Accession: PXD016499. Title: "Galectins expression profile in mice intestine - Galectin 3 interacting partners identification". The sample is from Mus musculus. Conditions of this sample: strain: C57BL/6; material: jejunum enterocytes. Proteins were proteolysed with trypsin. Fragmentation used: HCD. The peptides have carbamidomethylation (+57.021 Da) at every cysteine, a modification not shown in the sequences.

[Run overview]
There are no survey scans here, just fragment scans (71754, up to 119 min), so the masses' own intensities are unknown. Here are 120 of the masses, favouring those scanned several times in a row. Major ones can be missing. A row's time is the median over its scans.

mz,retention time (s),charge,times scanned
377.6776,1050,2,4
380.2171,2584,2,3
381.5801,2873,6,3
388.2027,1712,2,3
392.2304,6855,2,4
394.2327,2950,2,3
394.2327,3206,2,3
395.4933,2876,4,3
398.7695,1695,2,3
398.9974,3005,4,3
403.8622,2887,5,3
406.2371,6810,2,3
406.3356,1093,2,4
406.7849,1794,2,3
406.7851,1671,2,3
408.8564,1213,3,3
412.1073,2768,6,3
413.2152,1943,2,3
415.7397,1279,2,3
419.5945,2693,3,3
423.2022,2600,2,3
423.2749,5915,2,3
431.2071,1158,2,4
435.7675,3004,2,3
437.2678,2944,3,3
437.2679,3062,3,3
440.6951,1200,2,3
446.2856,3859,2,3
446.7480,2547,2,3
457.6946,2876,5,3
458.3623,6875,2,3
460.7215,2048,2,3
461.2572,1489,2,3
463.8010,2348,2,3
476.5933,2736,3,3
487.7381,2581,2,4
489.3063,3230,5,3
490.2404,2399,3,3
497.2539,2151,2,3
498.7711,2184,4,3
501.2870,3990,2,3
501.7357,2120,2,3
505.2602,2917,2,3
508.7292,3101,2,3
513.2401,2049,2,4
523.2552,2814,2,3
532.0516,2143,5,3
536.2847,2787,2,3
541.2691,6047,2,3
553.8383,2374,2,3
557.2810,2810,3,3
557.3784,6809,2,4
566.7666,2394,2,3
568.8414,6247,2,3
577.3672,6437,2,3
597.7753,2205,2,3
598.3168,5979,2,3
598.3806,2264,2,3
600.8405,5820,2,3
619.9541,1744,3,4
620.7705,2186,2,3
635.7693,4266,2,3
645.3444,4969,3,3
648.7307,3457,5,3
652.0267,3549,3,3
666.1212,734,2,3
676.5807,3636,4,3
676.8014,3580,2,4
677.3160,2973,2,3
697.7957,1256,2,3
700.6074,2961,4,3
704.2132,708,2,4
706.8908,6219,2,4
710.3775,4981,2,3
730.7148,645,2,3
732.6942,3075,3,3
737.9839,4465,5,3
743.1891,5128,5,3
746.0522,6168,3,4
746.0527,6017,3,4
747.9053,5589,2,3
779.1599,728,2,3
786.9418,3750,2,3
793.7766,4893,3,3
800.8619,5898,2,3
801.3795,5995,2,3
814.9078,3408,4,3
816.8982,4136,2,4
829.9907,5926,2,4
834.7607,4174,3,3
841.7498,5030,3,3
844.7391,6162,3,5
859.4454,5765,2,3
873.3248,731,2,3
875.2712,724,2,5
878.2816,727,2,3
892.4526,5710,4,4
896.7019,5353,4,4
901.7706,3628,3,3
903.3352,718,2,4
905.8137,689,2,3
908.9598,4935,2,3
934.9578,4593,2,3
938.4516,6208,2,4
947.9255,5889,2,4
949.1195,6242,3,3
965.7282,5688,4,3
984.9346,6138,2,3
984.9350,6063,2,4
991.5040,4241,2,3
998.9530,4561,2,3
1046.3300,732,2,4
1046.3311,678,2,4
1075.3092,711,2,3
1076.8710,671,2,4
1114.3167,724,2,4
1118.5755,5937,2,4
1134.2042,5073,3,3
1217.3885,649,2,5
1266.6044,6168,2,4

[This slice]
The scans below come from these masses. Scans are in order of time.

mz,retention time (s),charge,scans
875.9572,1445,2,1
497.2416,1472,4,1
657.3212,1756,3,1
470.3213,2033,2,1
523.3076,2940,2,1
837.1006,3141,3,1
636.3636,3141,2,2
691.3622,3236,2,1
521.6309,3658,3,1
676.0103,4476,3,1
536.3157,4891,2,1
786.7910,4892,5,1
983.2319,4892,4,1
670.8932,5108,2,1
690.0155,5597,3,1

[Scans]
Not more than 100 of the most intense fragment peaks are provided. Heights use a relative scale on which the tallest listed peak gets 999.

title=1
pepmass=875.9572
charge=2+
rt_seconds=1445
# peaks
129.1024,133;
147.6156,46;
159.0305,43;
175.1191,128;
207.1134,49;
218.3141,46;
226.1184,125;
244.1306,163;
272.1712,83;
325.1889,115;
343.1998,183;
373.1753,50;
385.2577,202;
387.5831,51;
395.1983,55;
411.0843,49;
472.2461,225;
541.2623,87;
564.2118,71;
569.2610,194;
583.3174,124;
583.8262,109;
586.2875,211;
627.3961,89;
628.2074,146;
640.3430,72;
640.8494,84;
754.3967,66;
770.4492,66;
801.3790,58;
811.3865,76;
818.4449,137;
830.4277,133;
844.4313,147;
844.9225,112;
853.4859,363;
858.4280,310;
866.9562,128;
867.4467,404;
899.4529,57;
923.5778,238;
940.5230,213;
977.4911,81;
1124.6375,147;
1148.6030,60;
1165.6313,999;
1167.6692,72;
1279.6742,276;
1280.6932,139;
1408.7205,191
Fragment annotation: y(1) (175.1191), y(3) (385.2577), y(5) (627.3961), y(7) (853.4859), y(8) (940.5230), y(10) (1165.6313), y(10) 2+ (583.3174), y(11) (1279.6742), y(11) 2+ (640.3430), y(12) (1408.7205), y(13) 2+ (754.3967), y(14) 2+ (818.4449), b(2) (244.1306), b(3) (343.1998), b(4) (472.2461), b(5) (586.2875), b(7) (811.3865), y(10)-NH3 (1148.6030), b(2)-H2O (226.1184), b(3)-H2O (325.1889), b(5)-NH3 (569.2610), prec-H2O 2+ (866.9562), prec-NH3 2+ (867.4467), y(11) 2+ iso1 (640.8494)
Best candidate: DKVENPQSPENKPLR
Estimated confidence: very strong, 99%
Lower-ranked matches: -

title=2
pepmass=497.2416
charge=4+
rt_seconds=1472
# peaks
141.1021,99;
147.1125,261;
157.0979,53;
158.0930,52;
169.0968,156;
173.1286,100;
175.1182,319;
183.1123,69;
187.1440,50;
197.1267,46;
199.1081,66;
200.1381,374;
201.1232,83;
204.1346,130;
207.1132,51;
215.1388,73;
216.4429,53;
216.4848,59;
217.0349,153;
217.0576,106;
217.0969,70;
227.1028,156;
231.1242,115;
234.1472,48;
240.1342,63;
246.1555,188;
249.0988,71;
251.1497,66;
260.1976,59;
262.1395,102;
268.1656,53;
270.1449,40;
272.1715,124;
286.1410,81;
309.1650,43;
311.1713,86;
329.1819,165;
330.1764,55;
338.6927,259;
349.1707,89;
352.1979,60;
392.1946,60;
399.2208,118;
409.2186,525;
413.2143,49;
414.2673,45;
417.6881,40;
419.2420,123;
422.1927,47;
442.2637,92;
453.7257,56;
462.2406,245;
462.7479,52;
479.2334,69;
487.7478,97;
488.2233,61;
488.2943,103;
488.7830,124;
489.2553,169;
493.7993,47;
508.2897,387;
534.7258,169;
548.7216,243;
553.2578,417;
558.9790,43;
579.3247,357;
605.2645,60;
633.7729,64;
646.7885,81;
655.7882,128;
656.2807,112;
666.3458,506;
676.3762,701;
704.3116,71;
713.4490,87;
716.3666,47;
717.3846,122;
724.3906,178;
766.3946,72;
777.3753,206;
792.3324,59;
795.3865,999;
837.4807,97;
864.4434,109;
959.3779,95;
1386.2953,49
Fragment annotation: y(1) (175.1182), y(2) (246.1555), y(3) (409.2186), y(4) (508.2897), y(5) (579.3247), y(6) (676.3762), y(6) 2+ (338.6927), b(8) (959.3779), b(9) 2+ (548.7216), b(10) 2+ (605.2645), b(11) 2+ (655.7882), b(12) 2+ (704.3116), y(1)-NH3 (158.0930), y(3)-NH3 (392.1946), y(6)-NH3 2+ (330.1764), b(11)-H2O 2+ (646.7885), internal PAV (268.1656), internal TPA (270.1449), internal HLT (352.1979)
Best candidate: KHNNCM(ox)ASHLTPAVYAR
Estimated confidence: very strong, 99%
Lower-ranked matches: -

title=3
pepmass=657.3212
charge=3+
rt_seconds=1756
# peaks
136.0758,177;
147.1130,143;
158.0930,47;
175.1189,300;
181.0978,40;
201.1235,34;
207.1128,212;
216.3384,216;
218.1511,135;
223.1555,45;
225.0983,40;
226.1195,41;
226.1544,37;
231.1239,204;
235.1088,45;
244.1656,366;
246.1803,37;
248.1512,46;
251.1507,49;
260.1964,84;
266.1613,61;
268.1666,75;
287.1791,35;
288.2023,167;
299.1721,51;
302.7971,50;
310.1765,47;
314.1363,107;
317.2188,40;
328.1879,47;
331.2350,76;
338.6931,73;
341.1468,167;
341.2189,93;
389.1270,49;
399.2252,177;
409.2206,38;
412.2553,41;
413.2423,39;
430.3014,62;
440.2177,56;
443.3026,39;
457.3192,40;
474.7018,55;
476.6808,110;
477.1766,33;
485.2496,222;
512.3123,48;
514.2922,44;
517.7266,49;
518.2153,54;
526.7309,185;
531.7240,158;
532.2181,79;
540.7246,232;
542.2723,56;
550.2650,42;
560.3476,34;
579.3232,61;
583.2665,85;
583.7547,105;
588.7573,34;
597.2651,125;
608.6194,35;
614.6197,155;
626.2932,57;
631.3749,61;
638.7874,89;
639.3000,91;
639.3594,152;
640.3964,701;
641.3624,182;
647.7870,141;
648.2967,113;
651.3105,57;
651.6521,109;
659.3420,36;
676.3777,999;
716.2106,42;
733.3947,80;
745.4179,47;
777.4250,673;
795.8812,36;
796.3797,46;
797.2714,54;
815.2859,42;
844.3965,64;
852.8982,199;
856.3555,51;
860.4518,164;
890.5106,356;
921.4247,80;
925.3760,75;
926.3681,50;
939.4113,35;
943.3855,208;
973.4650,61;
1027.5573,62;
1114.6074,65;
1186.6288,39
Relative to scan 2, this peptide measures about 16.00 Da lighter. Recurring here: scan 2's y(1), y(3), y(5), y(6) and y(6) 2+. Moved by the same mass, divided by the ion's charge: scan 2's b(8) to 943.3855, b(9) 2+ to 540.7246, b(10) 2+ to 597.2651, b(11) 2+ to 647.7870.
Fragment annotation: y(1) (175.1189), y(3) (409.2206), y(5) (579.3232), y(6) (676.3777), y(6) 2+ (338.6931), y(7) (777.4250), y(8) (890.5106), y(9) (1027.5573), y(9) 2+ (514.2922), y(10) (1114.6074), y(14) 2+ (795.8812), y(15) 2+ (852.8982), y(16) 2+ (921.4247), y(16) 3+ (614.6197), b(2) (266.1613), b(7) (856.3555), b(8) (943.3855), b(9) 2+ (540.7246), b(10) 2+ (597.2651), b(11) 2+ (647.7870), y(1)-NH3 (158.0930), y(6)-NH3 (659.3420), y(15)-NH3 2+ (844.3965), b(2)-H2O (248.1512), b(8)-H2O (925.3760), b(8)-NH3 (926.3681), b(9)-H2O 2+ (531.7240), b(9)-NH3 2+ (532.2181), b(10)-NH3 2+ (588.7573), b(11)-H2O 2+ (638.7874), prec-H2O 3+ (651.3105), prec-NH3 3+ (651.6521), internal YA-CO (207.1128), internal HL-CO (223.1555), internal SH (225.0983), internal YA (235.1088), internal HL (251.1507), internal PAV (268.1666), immonium Y (136.0758), y(14) 2+ iso1 (796.3797)
Best candidate: KHNNCMASHLTPAVYAR
Estimated confidence: very strong, 99%
Lower-ranked matches: -

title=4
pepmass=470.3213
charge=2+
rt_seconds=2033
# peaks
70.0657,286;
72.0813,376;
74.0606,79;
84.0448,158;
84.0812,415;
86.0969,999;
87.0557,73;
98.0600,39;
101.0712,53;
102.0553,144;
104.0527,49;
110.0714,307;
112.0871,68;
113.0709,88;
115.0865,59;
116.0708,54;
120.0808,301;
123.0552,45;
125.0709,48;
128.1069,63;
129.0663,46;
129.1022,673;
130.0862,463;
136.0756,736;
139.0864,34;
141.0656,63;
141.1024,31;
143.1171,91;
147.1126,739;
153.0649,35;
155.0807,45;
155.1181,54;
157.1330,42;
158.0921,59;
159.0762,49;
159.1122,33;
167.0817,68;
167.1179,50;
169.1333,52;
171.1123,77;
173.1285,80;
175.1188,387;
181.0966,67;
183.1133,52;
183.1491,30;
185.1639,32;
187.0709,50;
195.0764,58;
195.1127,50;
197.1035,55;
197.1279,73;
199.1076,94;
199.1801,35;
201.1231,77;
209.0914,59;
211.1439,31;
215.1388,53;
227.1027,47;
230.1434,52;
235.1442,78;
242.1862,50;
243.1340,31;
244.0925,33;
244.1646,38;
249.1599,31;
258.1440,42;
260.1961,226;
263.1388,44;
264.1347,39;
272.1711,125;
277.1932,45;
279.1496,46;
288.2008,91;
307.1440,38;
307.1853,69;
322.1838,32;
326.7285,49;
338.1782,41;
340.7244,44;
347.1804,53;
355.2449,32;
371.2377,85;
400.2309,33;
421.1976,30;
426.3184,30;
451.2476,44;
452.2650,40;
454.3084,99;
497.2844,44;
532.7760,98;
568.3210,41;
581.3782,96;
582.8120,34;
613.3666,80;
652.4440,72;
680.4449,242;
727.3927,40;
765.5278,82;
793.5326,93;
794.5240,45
Fragment annotation: y(1) (147.1126), y(2) (260.1961), b(2) (215.1388), b(3) (371.2377), b(5) (581.3782), b(6) (680.4449), b(6) 2+ (340.7244), b(7) (793.5326), y(1)-H2O (129.1022), y(1)-NH3 (130.0862), y(2)-H2O (242.1862), b(2)-H2O (197.1279), immonium P (70.0657), immonium V (72.0813), immonium T (74.0606), immonium K-NH3 (84.0812), immonium L/I (86.0969), immonium R-NH3 (112.0871)
Best candidate: LTRPLVLK
Estimated confidence: very weak, 25%
Lower-ranked matches: something else [moderate, 75%]

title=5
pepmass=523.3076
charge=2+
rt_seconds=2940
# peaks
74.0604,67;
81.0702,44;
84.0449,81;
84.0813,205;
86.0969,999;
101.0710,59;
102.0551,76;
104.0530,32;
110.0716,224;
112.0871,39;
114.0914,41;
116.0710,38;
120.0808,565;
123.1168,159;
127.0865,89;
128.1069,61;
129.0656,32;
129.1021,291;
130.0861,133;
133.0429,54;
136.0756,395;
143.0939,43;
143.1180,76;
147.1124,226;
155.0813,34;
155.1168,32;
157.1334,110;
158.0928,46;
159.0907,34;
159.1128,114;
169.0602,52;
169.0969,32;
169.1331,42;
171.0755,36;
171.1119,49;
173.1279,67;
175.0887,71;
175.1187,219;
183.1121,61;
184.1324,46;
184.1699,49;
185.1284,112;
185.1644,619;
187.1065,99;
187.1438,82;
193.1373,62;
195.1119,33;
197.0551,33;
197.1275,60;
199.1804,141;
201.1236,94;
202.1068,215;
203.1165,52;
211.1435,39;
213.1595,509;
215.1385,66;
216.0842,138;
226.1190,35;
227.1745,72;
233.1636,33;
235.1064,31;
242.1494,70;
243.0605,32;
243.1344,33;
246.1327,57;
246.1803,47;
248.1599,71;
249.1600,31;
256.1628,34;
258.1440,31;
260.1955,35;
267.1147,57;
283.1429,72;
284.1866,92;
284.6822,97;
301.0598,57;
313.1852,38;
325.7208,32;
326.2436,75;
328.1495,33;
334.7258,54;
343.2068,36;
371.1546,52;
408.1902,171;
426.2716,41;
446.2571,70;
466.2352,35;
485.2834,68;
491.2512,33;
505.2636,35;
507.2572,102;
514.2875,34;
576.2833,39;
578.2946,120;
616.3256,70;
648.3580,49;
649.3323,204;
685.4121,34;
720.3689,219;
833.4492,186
Fragment annotation: y(1) (147.1124), y(2) (248.1599), y(3) (408.1902), y(4) (507.2572), y(5) (578.2946), y(6) (649.3323), y(7) (720.3689), y(8) (833.4492), b(2) (213.1595), b(3) (326.2436), y(1)-H2O (129.1021), y(1)-NH3 (130.0861), a(2) (185.1644), internal AAV (242.1494), internal LAA (256.1628), internal AAAV (313.1852), immonium T (74.0604), immonium K-NH3 (84.0813), immonium L/I (86.0969), immonium C(cam) (133.0429)
Best candidate: VLLAAAVCTK
Estimated confidence: very strong, 99%
Lower-ranked matches: -

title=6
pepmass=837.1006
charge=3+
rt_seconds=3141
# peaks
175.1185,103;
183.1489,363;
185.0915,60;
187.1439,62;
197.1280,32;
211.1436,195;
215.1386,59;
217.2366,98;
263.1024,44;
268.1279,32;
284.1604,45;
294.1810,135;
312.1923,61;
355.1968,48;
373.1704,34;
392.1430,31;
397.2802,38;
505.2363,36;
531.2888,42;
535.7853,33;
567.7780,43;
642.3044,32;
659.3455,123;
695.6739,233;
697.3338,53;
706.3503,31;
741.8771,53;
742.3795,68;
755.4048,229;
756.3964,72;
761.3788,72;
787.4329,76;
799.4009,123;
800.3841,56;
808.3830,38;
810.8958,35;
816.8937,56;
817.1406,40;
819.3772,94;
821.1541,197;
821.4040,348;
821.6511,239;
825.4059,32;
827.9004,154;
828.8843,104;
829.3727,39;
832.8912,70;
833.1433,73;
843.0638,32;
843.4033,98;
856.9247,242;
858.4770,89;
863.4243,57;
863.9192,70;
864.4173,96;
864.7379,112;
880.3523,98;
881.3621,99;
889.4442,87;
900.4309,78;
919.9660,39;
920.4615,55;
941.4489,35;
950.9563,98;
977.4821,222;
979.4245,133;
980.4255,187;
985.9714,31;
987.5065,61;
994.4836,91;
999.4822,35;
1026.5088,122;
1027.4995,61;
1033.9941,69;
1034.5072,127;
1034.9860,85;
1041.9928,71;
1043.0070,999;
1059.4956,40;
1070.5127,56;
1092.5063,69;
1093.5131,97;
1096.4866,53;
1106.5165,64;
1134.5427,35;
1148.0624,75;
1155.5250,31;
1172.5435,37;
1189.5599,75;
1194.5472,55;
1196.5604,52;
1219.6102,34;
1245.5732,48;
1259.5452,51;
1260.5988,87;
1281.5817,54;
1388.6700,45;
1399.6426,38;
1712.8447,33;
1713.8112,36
Fragment annotation: y(1) (175.1185), y(7) (761.3788), y(8) (889.4442), y(9) (1026.5088), y(10) (1189.5599), y(11) (1260.5988), y(12) (1388.6700), y(15) (1712.8447), y(15) 2+ (856.9247), y(16) 2+ (900.4309), y(17) 2+ (950.9563), y(18) 2+ (994.4836), y(19) 2+ (1043.0070), y(21) 2+ (1148.0624), b(2) (215.1386), b(3) (312.1923), y(9)-NH3 2+ (505.2363), y(10)-NH3 (1172.5435), y(13)-H2O 2+ (742.3795), y(14)-H2O 2+ (799.4009), y(18)-NH3 2+ (985.9714), y(19)-H2O 2+ (1033.9941), y(19)-NH3 2+ (1034.5072), b(2)-H2O (197.1280), b(3)-H2O (294.1810), a(2) (187.1439), internal PSTS (373.1704)
Best candidate: LTPIPSTSPNLQAYHQGNTQVSR
Estimated confidence: very strong, 99%
Lower-ranked matches: -

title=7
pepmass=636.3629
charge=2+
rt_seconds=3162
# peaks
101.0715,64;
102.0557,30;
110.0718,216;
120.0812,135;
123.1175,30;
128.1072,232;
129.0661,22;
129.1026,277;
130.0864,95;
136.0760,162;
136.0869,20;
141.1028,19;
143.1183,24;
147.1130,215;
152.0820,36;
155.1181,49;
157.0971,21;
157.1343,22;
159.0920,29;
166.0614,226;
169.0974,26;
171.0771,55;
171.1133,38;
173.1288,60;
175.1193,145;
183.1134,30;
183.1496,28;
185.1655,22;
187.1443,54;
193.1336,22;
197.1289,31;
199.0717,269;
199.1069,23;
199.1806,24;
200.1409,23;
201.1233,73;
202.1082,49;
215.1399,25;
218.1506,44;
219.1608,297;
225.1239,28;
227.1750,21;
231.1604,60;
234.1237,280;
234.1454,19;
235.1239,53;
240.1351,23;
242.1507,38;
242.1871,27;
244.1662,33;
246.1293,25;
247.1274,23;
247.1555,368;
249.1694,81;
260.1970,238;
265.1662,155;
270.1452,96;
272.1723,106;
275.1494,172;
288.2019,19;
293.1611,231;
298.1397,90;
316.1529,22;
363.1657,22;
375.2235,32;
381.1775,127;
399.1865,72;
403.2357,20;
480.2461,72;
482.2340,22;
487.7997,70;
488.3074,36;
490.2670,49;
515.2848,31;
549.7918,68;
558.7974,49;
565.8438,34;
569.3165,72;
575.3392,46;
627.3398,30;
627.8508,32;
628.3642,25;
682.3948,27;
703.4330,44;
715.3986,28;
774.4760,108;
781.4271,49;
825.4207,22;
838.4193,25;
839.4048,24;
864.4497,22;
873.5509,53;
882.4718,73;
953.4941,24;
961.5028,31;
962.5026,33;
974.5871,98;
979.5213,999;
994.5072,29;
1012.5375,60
Fragment annotation: y(1) (147.1130), y(2) (260.1970), y(3) (375.2235), y(4) (488.3074), y(5) (575.3392), y(6) (703.4330), y(7) (774.4760), y(9) (974.5871), y(9) 2+ (487.7997), y(11) 2+ (565.8438), b(2) (199.0717), b(3) (298.1397), b(4) (399.1865), b(10) (1012.5375), y(1)-H2O (129.1026), y(1)-NH3 (130.0864), y(2)-H2O (242.1871), b(4)-H2O (381.1775), b(5)-H2O (480.2461), a(2) (171.0771), a(3) (270.1452), prec-NH3 2+ (627.8508), internal SID (316.1529)
Best candidate: (+26)-DGVTVAKSIDLK
Estimated confidence: strong, 85%
Lower-ranked matches: something else [very weak, 15%]

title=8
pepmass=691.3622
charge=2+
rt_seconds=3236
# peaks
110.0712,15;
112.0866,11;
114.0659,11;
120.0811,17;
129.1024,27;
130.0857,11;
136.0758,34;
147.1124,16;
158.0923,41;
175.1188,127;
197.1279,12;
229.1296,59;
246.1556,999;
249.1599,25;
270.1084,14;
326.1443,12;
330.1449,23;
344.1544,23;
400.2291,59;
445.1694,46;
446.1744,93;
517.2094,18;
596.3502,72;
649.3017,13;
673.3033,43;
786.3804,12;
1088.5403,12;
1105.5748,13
Fragment annotation: y(1) (175.1188), y(3) (400.2291), y(5) (596.3502), y(9) (1105.5748), b(5) (673.3033), b(6) (786.3804), y(1)-NH3 (158.0923), y(9)-NH3 (1088.5403), a(2) (249.1599), immonium H (110.0712), immonium R-NH3 (112.0866), immonium Y (136.0758)
Best candidate: YLH(ox)ENLPVPQR
Estimated confidence: weak, 60%
Lower-ranked matches: something else [weak, 40%]

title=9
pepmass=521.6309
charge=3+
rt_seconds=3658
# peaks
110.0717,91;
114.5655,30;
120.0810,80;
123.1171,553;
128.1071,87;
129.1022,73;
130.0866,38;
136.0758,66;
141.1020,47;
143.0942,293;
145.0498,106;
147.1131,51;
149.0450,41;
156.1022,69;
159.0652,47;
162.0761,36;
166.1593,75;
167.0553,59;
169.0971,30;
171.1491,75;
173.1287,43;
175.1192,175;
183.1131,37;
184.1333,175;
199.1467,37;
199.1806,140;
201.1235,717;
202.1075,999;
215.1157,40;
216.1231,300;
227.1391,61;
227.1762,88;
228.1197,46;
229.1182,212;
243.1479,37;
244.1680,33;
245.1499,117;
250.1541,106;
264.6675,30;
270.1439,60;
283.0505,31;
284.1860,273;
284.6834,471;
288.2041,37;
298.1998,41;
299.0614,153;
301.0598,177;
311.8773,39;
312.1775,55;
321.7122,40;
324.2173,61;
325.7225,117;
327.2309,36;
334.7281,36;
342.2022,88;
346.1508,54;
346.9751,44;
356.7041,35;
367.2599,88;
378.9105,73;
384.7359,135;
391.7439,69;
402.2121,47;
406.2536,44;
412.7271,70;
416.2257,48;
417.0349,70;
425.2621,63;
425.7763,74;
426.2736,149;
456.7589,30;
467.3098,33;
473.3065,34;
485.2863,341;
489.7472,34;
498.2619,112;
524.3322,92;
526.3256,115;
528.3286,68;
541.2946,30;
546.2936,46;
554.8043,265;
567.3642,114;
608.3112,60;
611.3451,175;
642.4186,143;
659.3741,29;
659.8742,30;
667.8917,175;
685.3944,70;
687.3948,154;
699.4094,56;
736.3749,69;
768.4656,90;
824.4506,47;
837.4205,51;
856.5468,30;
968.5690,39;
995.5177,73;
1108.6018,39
Fragment annotation: y(1) (175.1192), y(2) (312.1775), y(3) (425.2621), y(4) (524.3322), y(5) (687.3948), y(6) (824.4506), y(6) 2+ (412.7271), y(8) (995.5177), y(8) 2+ (498.2619), y(9) (1108.6018), y(9) 2+ (554.8043), y(10) 2+ (611.3451), y(11) 2+ (667.8917), b(2) (229.1182), b(3) (342.2022), y(8)-NH3 2+ (489.7472), y(9)-NH3 2+ (546.2936), y(11)-NH3 2+ (659.3741), a(2) (201.1235), immonium H (110.0717), immonium Y (136.0758), y(11)-NH3 2+ iso1 (659.8742)
Best candidate: DILLLGNHYVIHR
Estimated confidence: very strong, 99%
Lower-ranked matches: -

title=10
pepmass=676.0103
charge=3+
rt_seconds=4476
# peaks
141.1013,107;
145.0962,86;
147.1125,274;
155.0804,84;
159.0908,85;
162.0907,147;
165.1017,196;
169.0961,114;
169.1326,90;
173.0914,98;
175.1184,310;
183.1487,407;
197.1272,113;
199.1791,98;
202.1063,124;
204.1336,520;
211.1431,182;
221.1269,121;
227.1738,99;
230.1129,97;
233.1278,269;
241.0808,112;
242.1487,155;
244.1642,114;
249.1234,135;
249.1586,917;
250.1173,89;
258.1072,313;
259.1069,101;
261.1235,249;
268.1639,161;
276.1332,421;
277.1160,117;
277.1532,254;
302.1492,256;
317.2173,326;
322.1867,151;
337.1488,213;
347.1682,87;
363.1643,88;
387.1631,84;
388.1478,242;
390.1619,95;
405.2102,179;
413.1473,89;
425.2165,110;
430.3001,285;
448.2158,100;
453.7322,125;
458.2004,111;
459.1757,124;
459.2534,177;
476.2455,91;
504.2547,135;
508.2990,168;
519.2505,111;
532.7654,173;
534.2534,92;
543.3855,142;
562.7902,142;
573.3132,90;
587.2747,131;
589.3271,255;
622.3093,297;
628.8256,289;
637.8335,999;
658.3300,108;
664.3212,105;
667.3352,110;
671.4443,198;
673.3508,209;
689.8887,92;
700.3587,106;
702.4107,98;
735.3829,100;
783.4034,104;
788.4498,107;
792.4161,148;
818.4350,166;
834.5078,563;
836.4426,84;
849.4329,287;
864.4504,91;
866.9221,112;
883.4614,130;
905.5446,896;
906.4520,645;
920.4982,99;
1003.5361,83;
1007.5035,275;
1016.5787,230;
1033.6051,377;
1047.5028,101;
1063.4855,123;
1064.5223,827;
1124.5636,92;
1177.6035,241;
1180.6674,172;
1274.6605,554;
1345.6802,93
Fragment annotation: y(1) (175.1184), y(2) (322.1867), y(4) (622.3093), y(5) (735.3829), y(6) (792.4161), y(7) (849.4329), y(7) 2+ (425.2165), y(8) (906.4520), y(8) 2+ (453.7322), y(9) (1007.5035), y(9) 2+ (504.2547), y(10) (1064.5223), y(10) 2+ (532.7654), y(12) (1274.6605), y(12) 2+ (637.8335), y(13) 2+ (673.3508), b(2) (277.1532), b(3) (405.2102), b(4) (534.2534), y(10)-NH3 (1047.5028), y(12)-H2O 2+ (628.8256), y(16)-NH3 2+ (866.9221), a(2) (249.1586), internal PLG (268.1639)
Best candidate: YLQEFAPLGTGGGLYHFR
Estimated confidence: very strong, 99%
Lower-ranked matches: -
Probably mixed in: ATFQAYQILIGK, 2+, precursor 676.88. Ions: y(1) (147.1125), b(2) (173.0914), y(2) (204.1336), y(3) (317.2173), y(4) (430.3001), b(4) (448.2158), b(5) (519.2505), y(5) (543.3855), y(6) (671.4443), y(7) (834.5078), y(8) (905.5446), y(9) (1033.6051), y(10) (1180.6674)

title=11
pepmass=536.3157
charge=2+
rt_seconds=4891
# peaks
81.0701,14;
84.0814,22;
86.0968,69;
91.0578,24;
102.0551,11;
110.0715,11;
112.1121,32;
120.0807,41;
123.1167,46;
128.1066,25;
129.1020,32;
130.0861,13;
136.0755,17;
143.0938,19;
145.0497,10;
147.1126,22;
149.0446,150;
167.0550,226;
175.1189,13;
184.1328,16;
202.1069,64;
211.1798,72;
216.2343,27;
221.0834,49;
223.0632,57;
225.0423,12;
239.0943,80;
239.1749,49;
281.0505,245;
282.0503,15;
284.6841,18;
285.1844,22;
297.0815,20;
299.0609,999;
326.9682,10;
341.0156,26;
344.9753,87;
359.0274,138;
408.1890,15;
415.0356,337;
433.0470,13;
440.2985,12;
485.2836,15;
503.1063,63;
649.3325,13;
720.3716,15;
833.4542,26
Fragment annotation: y(1) (147.1126), y(3) (408.1890), y(6) (649.3325), y(7) (720.3716), y(8) (833.4542), b(2) (239.1749), y(1)-H2O (129.1020), y(1)-NH3 (130.0861), a(2) (211.1798), immonium K-NH3 (84.0814), immonium L/I (86.0968)
Best candidate: (+26)-VLLAAAVCTK
Estimated confidence: weak, 40%
Lower-ranked matches: something else [weak, 60%]

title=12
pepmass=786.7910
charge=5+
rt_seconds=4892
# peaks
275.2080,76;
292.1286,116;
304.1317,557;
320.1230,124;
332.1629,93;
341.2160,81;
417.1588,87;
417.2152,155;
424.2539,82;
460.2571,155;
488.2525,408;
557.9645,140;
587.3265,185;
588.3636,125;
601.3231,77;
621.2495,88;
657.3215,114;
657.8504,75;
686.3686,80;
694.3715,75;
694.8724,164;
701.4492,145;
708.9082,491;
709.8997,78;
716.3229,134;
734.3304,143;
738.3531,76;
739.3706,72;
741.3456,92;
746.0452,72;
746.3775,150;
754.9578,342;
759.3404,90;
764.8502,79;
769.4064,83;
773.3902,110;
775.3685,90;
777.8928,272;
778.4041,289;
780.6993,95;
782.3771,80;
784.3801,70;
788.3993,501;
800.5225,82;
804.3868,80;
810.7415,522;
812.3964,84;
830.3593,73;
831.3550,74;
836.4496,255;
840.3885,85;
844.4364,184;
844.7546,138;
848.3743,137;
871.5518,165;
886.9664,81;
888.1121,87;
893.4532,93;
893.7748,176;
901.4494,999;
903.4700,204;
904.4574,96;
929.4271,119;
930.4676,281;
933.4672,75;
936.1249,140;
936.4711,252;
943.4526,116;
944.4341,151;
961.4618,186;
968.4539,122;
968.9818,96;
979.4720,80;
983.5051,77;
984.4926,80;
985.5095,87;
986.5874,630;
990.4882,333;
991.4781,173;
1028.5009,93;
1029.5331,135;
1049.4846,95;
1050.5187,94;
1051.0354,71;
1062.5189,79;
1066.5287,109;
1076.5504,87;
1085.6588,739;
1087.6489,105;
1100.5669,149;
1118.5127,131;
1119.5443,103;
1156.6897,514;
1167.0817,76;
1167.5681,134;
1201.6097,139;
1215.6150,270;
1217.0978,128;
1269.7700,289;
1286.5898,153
Fragment annotation: y(6) (804.3868), y(7) (901.4494), y(8) (1029.5331), y(9) (1100.5669), y(10) (1201.6097), y(10) 2+ (601.3231), y(11) 2+ (657.8504), y(14) 2+ (836.4496), y(14) 3+ (557.9645), y(15) 2+ (886.9664), y(18) 3+ (746.0452), y(19) 2+ (1167.0817), y(19) 3+ (778.4041), y(20) 2+ (1215.6150), y(20) 3+ (810.7415), y(21) 3+ (844.4364), y(22) 3+ (893.4532), y(23) 3+ (936.1249), y(24) 3+ (990.4882), b(3) (320.1230), b(6) (621.2495), b(7) (734.3304), b(8) (848.3743), b(9) (961.4618), b(7)-H2O (716.3229), b(8)-H2O (830.3593), b(8)-NH3 (831.3550), b(9)-H2O (943.4526), b(9)-NH3 (944.4341), a(3) (292.1286), a(9) (933.4672), internal LNI (341.2160), internal DTEA (417.1588), internal PPHYYT (759.3404), y(18) 3+ iso1 (746.3775)
Best candidate: GFDTEALNIYQFTPPHYYTPPYLTAKPEVTYHR
Estimated confidence: very strong, 99%
Lower-ranked matches: -

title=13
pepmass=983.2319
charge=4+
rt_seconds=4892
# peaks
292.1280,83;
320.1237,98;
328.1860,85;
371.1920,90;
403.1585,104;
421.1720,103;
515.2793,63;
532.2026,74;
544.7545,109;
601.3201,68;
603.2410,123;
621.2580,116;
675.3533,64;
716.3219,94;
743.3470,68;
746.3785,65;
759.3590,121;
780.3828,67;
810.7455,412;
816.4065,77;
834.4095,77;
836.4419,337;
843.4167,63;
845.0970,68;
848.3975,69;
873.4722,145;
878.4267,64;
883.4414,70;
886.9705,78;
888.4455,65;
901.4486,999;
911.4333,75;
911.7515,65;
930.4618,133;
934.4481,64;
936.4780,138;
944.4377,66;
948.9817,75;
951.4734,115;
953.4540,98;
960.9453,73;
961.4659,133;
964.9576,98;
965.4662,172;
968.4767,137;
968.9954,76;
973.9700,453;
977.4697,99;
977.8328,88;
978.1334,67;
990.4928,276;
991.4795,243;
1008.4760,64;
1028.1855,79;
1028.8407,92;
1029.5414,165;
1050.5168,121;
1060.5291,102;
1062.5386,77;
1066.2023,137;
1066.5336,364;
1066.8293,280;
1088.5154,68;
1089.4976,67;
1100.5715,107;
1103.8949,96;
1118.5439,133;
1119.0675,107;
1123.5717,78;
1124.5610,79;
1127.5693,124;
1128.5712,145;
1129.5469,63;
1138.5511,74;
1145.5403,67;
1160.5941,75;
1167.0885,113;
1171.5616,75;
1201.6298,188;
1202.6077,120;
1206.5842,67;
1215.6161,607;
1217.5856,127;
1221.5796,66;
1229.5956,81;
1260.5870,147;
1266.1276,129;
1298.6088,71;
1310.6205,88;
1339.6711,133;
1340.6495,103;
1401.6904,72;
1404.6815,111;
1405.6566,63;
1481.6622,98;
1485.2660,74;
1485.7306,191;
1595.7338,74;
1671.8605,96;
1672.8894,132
Same neutral mass as scan 12, at another charge and at about the same time. Shared peaks include scan 12's y(10), y(10) 2+, y(14) 2+, y(15) 2+, y(19) 2+, y(20) 2+, y(20) 3+ and y(24) 3+.
Fragment annotation: y(5) (675.3533), y(7) (901.4486), y(8) (1029.5414), y(8) 2+ (515.2793), y(9) (1100.5715), y(10) (1201.6298), y(10) 2+ (601.3201), y(14) (1671.8605), y(14) 2+ (836.4419), y(15) 2+ (886.9705), y(19) 2+ (1167.0885), y(20) 2+ (1215.6161), y(20) 3+ (810.7455), y(21) 2+ (1266.1276), y(22) 2+ (1339.6711), y(24) 3+ (990.4928), y(25) 3+ (1028.1855), y(26) 3+ (1066.2023), y(27) 3+ (1103.8949), y(28) 3+ (1127.5693), b(3) (320.1237), b(4) (421.1720), b(6) (621.2580), b(9) (961.4659), y(7)-H2O (883.4414), b(4)-H2O (403.1585), b(5)-H2O (532.2026), b(6)-H2O (603.2410), b(7)-H2O (716.3219), b(9)-NH3 (944.4377), a(3) (292.1280), y(26) 3+ iso1 (1066.5336)
Best candidate: GFDTEALNIYQFTPPHYYTPPYLTAKPEVTYHR
Estimated confidence: very strong, 99%
Lower-ranked matches: -

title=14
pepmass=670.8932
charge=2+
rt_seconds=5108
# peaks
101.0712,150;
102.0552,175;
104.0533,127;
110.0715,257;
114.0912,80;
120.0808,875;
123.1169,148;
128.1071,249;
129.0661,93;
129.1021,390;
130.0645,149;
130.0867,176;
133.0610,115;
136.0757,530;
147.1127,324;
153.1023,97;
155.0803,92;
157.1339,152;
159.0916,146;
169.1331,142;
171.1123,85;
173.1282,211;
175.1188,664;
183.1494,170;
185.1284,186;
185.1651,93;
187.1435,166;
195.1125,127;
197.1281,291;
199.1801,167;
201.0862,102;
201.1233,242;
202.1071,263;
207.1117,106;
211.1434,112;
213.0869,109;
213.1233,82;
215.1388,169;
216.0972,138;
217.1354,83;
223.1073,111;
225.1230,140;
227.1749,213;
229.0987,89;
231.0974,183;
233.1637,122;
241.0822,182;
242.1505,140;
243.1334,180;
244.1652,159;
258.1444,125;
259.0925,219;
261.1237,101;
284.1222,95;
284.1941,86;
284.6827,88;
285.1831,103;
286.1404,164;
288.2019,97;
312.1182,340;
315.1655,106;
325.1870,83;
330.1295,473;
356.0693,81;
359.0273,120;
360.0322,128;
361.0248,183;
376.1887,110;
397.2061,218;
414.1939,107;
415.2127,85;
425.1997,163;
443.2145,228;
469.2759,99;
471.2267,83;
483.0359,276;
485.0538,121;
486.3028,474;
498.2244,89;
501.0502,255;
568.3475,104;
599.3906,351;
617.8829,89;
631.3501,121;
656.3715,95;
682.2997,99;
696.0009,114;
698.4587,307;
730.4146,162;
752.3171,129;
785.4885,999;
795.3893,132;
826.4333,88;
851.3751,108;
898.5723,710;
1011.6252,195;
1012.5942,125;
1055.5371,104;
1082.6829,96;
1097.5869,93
Fragment annotation: y(1) (175.1188), y(2) (288.2019), y(4) (486.3028), y(5) (599.3906), y(6) (698.4587), y(7) (785.4885), y(8) (898.5723), y(10) (1082.6829), b(2) (259.0925), b(3) (330.1295), b(4) (443.2145), y(4)-NH3 (469.2759), b(2)-H2O (241.0822), b(3)-H2O (312.1182), b(4)-H2O (425.1997), a(1) (102.0552), a(2) (231.0974)
Best candidate: EEALLSVLPTIR
Estimated confidence: very strong, 99%
Lower-ranked matches: -

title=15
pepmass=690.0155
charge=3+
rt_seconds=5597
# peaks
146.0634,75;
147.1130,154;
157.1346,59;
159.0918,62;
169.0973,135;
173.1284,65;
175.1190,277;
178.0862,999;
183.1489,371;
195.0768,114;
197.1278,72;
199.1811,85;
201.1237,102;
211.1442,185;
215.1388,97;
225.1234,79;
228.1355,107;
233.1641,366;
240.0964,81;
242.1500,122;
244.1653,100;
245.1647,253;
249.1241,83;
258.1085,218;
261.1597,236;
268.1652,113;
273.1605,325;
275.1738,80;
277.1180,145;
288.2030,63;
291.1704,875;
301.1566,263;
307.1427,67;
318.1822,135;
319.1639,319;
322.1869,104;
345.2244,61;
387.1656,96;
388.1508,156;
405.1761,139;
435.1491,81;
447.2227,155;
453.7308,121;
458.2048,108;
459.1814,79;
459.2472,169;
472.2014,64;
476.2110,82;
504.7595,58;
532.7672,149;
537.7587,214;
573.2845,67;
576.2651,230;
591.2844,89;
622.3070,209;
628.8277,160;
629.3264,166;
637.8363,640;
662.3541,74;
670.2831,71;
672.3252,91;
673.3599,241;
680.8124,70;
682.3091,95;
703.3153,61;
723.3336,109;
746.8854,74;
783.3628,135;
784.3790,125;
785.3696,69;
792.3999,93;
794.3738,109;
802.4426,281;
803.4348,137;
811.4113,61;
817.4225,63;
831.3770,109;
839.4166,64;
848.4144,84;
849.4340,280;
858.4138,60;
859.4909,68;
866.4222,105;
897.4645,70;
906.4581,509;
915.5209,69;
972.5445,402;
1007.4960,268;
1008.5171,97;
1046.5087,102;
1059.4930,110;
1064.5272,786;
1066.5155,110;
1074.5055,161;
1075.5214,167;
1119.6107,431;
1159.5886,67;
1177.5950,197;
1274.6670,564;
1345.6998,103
Compared with scan 10, this peptide measures about 42.02 Da heavier. Recurring here: that scan's y(8), y(8) 2+, y(9), y(10), y(10) 2+, y(12), y(12) 2+ and y(13) 2+. Shifted by that mass: that scan's b(2) to 319.1639, b(3) to 447.2227, b(4) to 576.2651.
Fragment annotation: y(1) (175.1190), y(2) (322.1869), y(3) (459.2472), y(4) (622.3070), y(6) (792.3999), y(7) (849.4340), y(8) (906.4581), y(8) 2+ (453.7308), y(9) (1007.4960), y(10) (1064.5272), y(10) 2+ (532.7672), y(11) (1177.5950), y(12) (1274.6670), y(12) 2+ (637.8363), y(13) (1345.6998), y(13) 2+ (673.3599), y(14) 2+ (746.8854), y(15) 2+ (811.4113), b(2) (319.1639), b(3) (447.2227), b(4) (576.2651), b(5) (723.3336), b(6) (794.3738), y(10)-H2O (1046.5087), y(11)-H2O (1159.5886), y(12)-H2O 2+ (628.8277), y(12)-NH3 2+ (629.3264), y(16)-H2O 2+ (866.4222), b(2)-H2O (301.1566), a(1) (178.0862), a(2) (291.1704), internal AP (169.0973), internal PL-CO (183.1489), internal PL (211.1442), internal GGL (228.1355), internal QE-H2O (240.0964), internal LQ (242.1500), internal EF-CO (249.1241), internal QE (258.1085), internal PLG (268.1652), internal EF (277.1180), internal QEF-H2O (387.1656), internal QEF (405.1761), internal QEFA (476.2110)
Best candidate: (ac)-YLQEFAPLGTGGGLYHFR
Estimated confidence: strong, 85%
Lower-ranked matches: something else [very weak, 15%]

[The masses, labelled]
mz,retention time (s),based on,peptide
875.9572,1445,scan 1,DKVENPQSPENKPLR
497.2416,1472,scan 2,KHNNCM(ox)ASHLTPAVYAR
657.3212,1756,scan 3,KHNNCMASHLTPAVYAR
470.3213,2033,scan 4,LTRPLVLK (only a guess)
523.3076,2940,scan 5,VLLAAAVCTK
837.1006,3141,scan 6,LTPIPSTSPNLQAYHQGNTQVSR
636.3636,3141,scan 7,(+26)-DGVTVAKSIDLK
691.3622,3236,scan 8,YLH(ox)ENLPVPQR (uncertain)
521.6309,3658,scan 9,DILLLGNHYVIHR
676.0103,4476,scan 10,YLQEFAPLGTGGGLYHFR
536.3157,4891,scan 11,(+26)-VLLAAAVCTK (only a guess)
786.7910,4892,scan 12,GFDTEALNIYQFTPPHYYTPPYLTAKPEVTYHR
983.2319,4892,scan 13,GFDTEALNIYQFTPPHYYTPPYLTAKPEVTYHR
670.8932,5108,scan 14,EEALLSVLPTIR
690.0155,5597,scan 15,(ac)-YLQEFAPLGTGGGLYHFR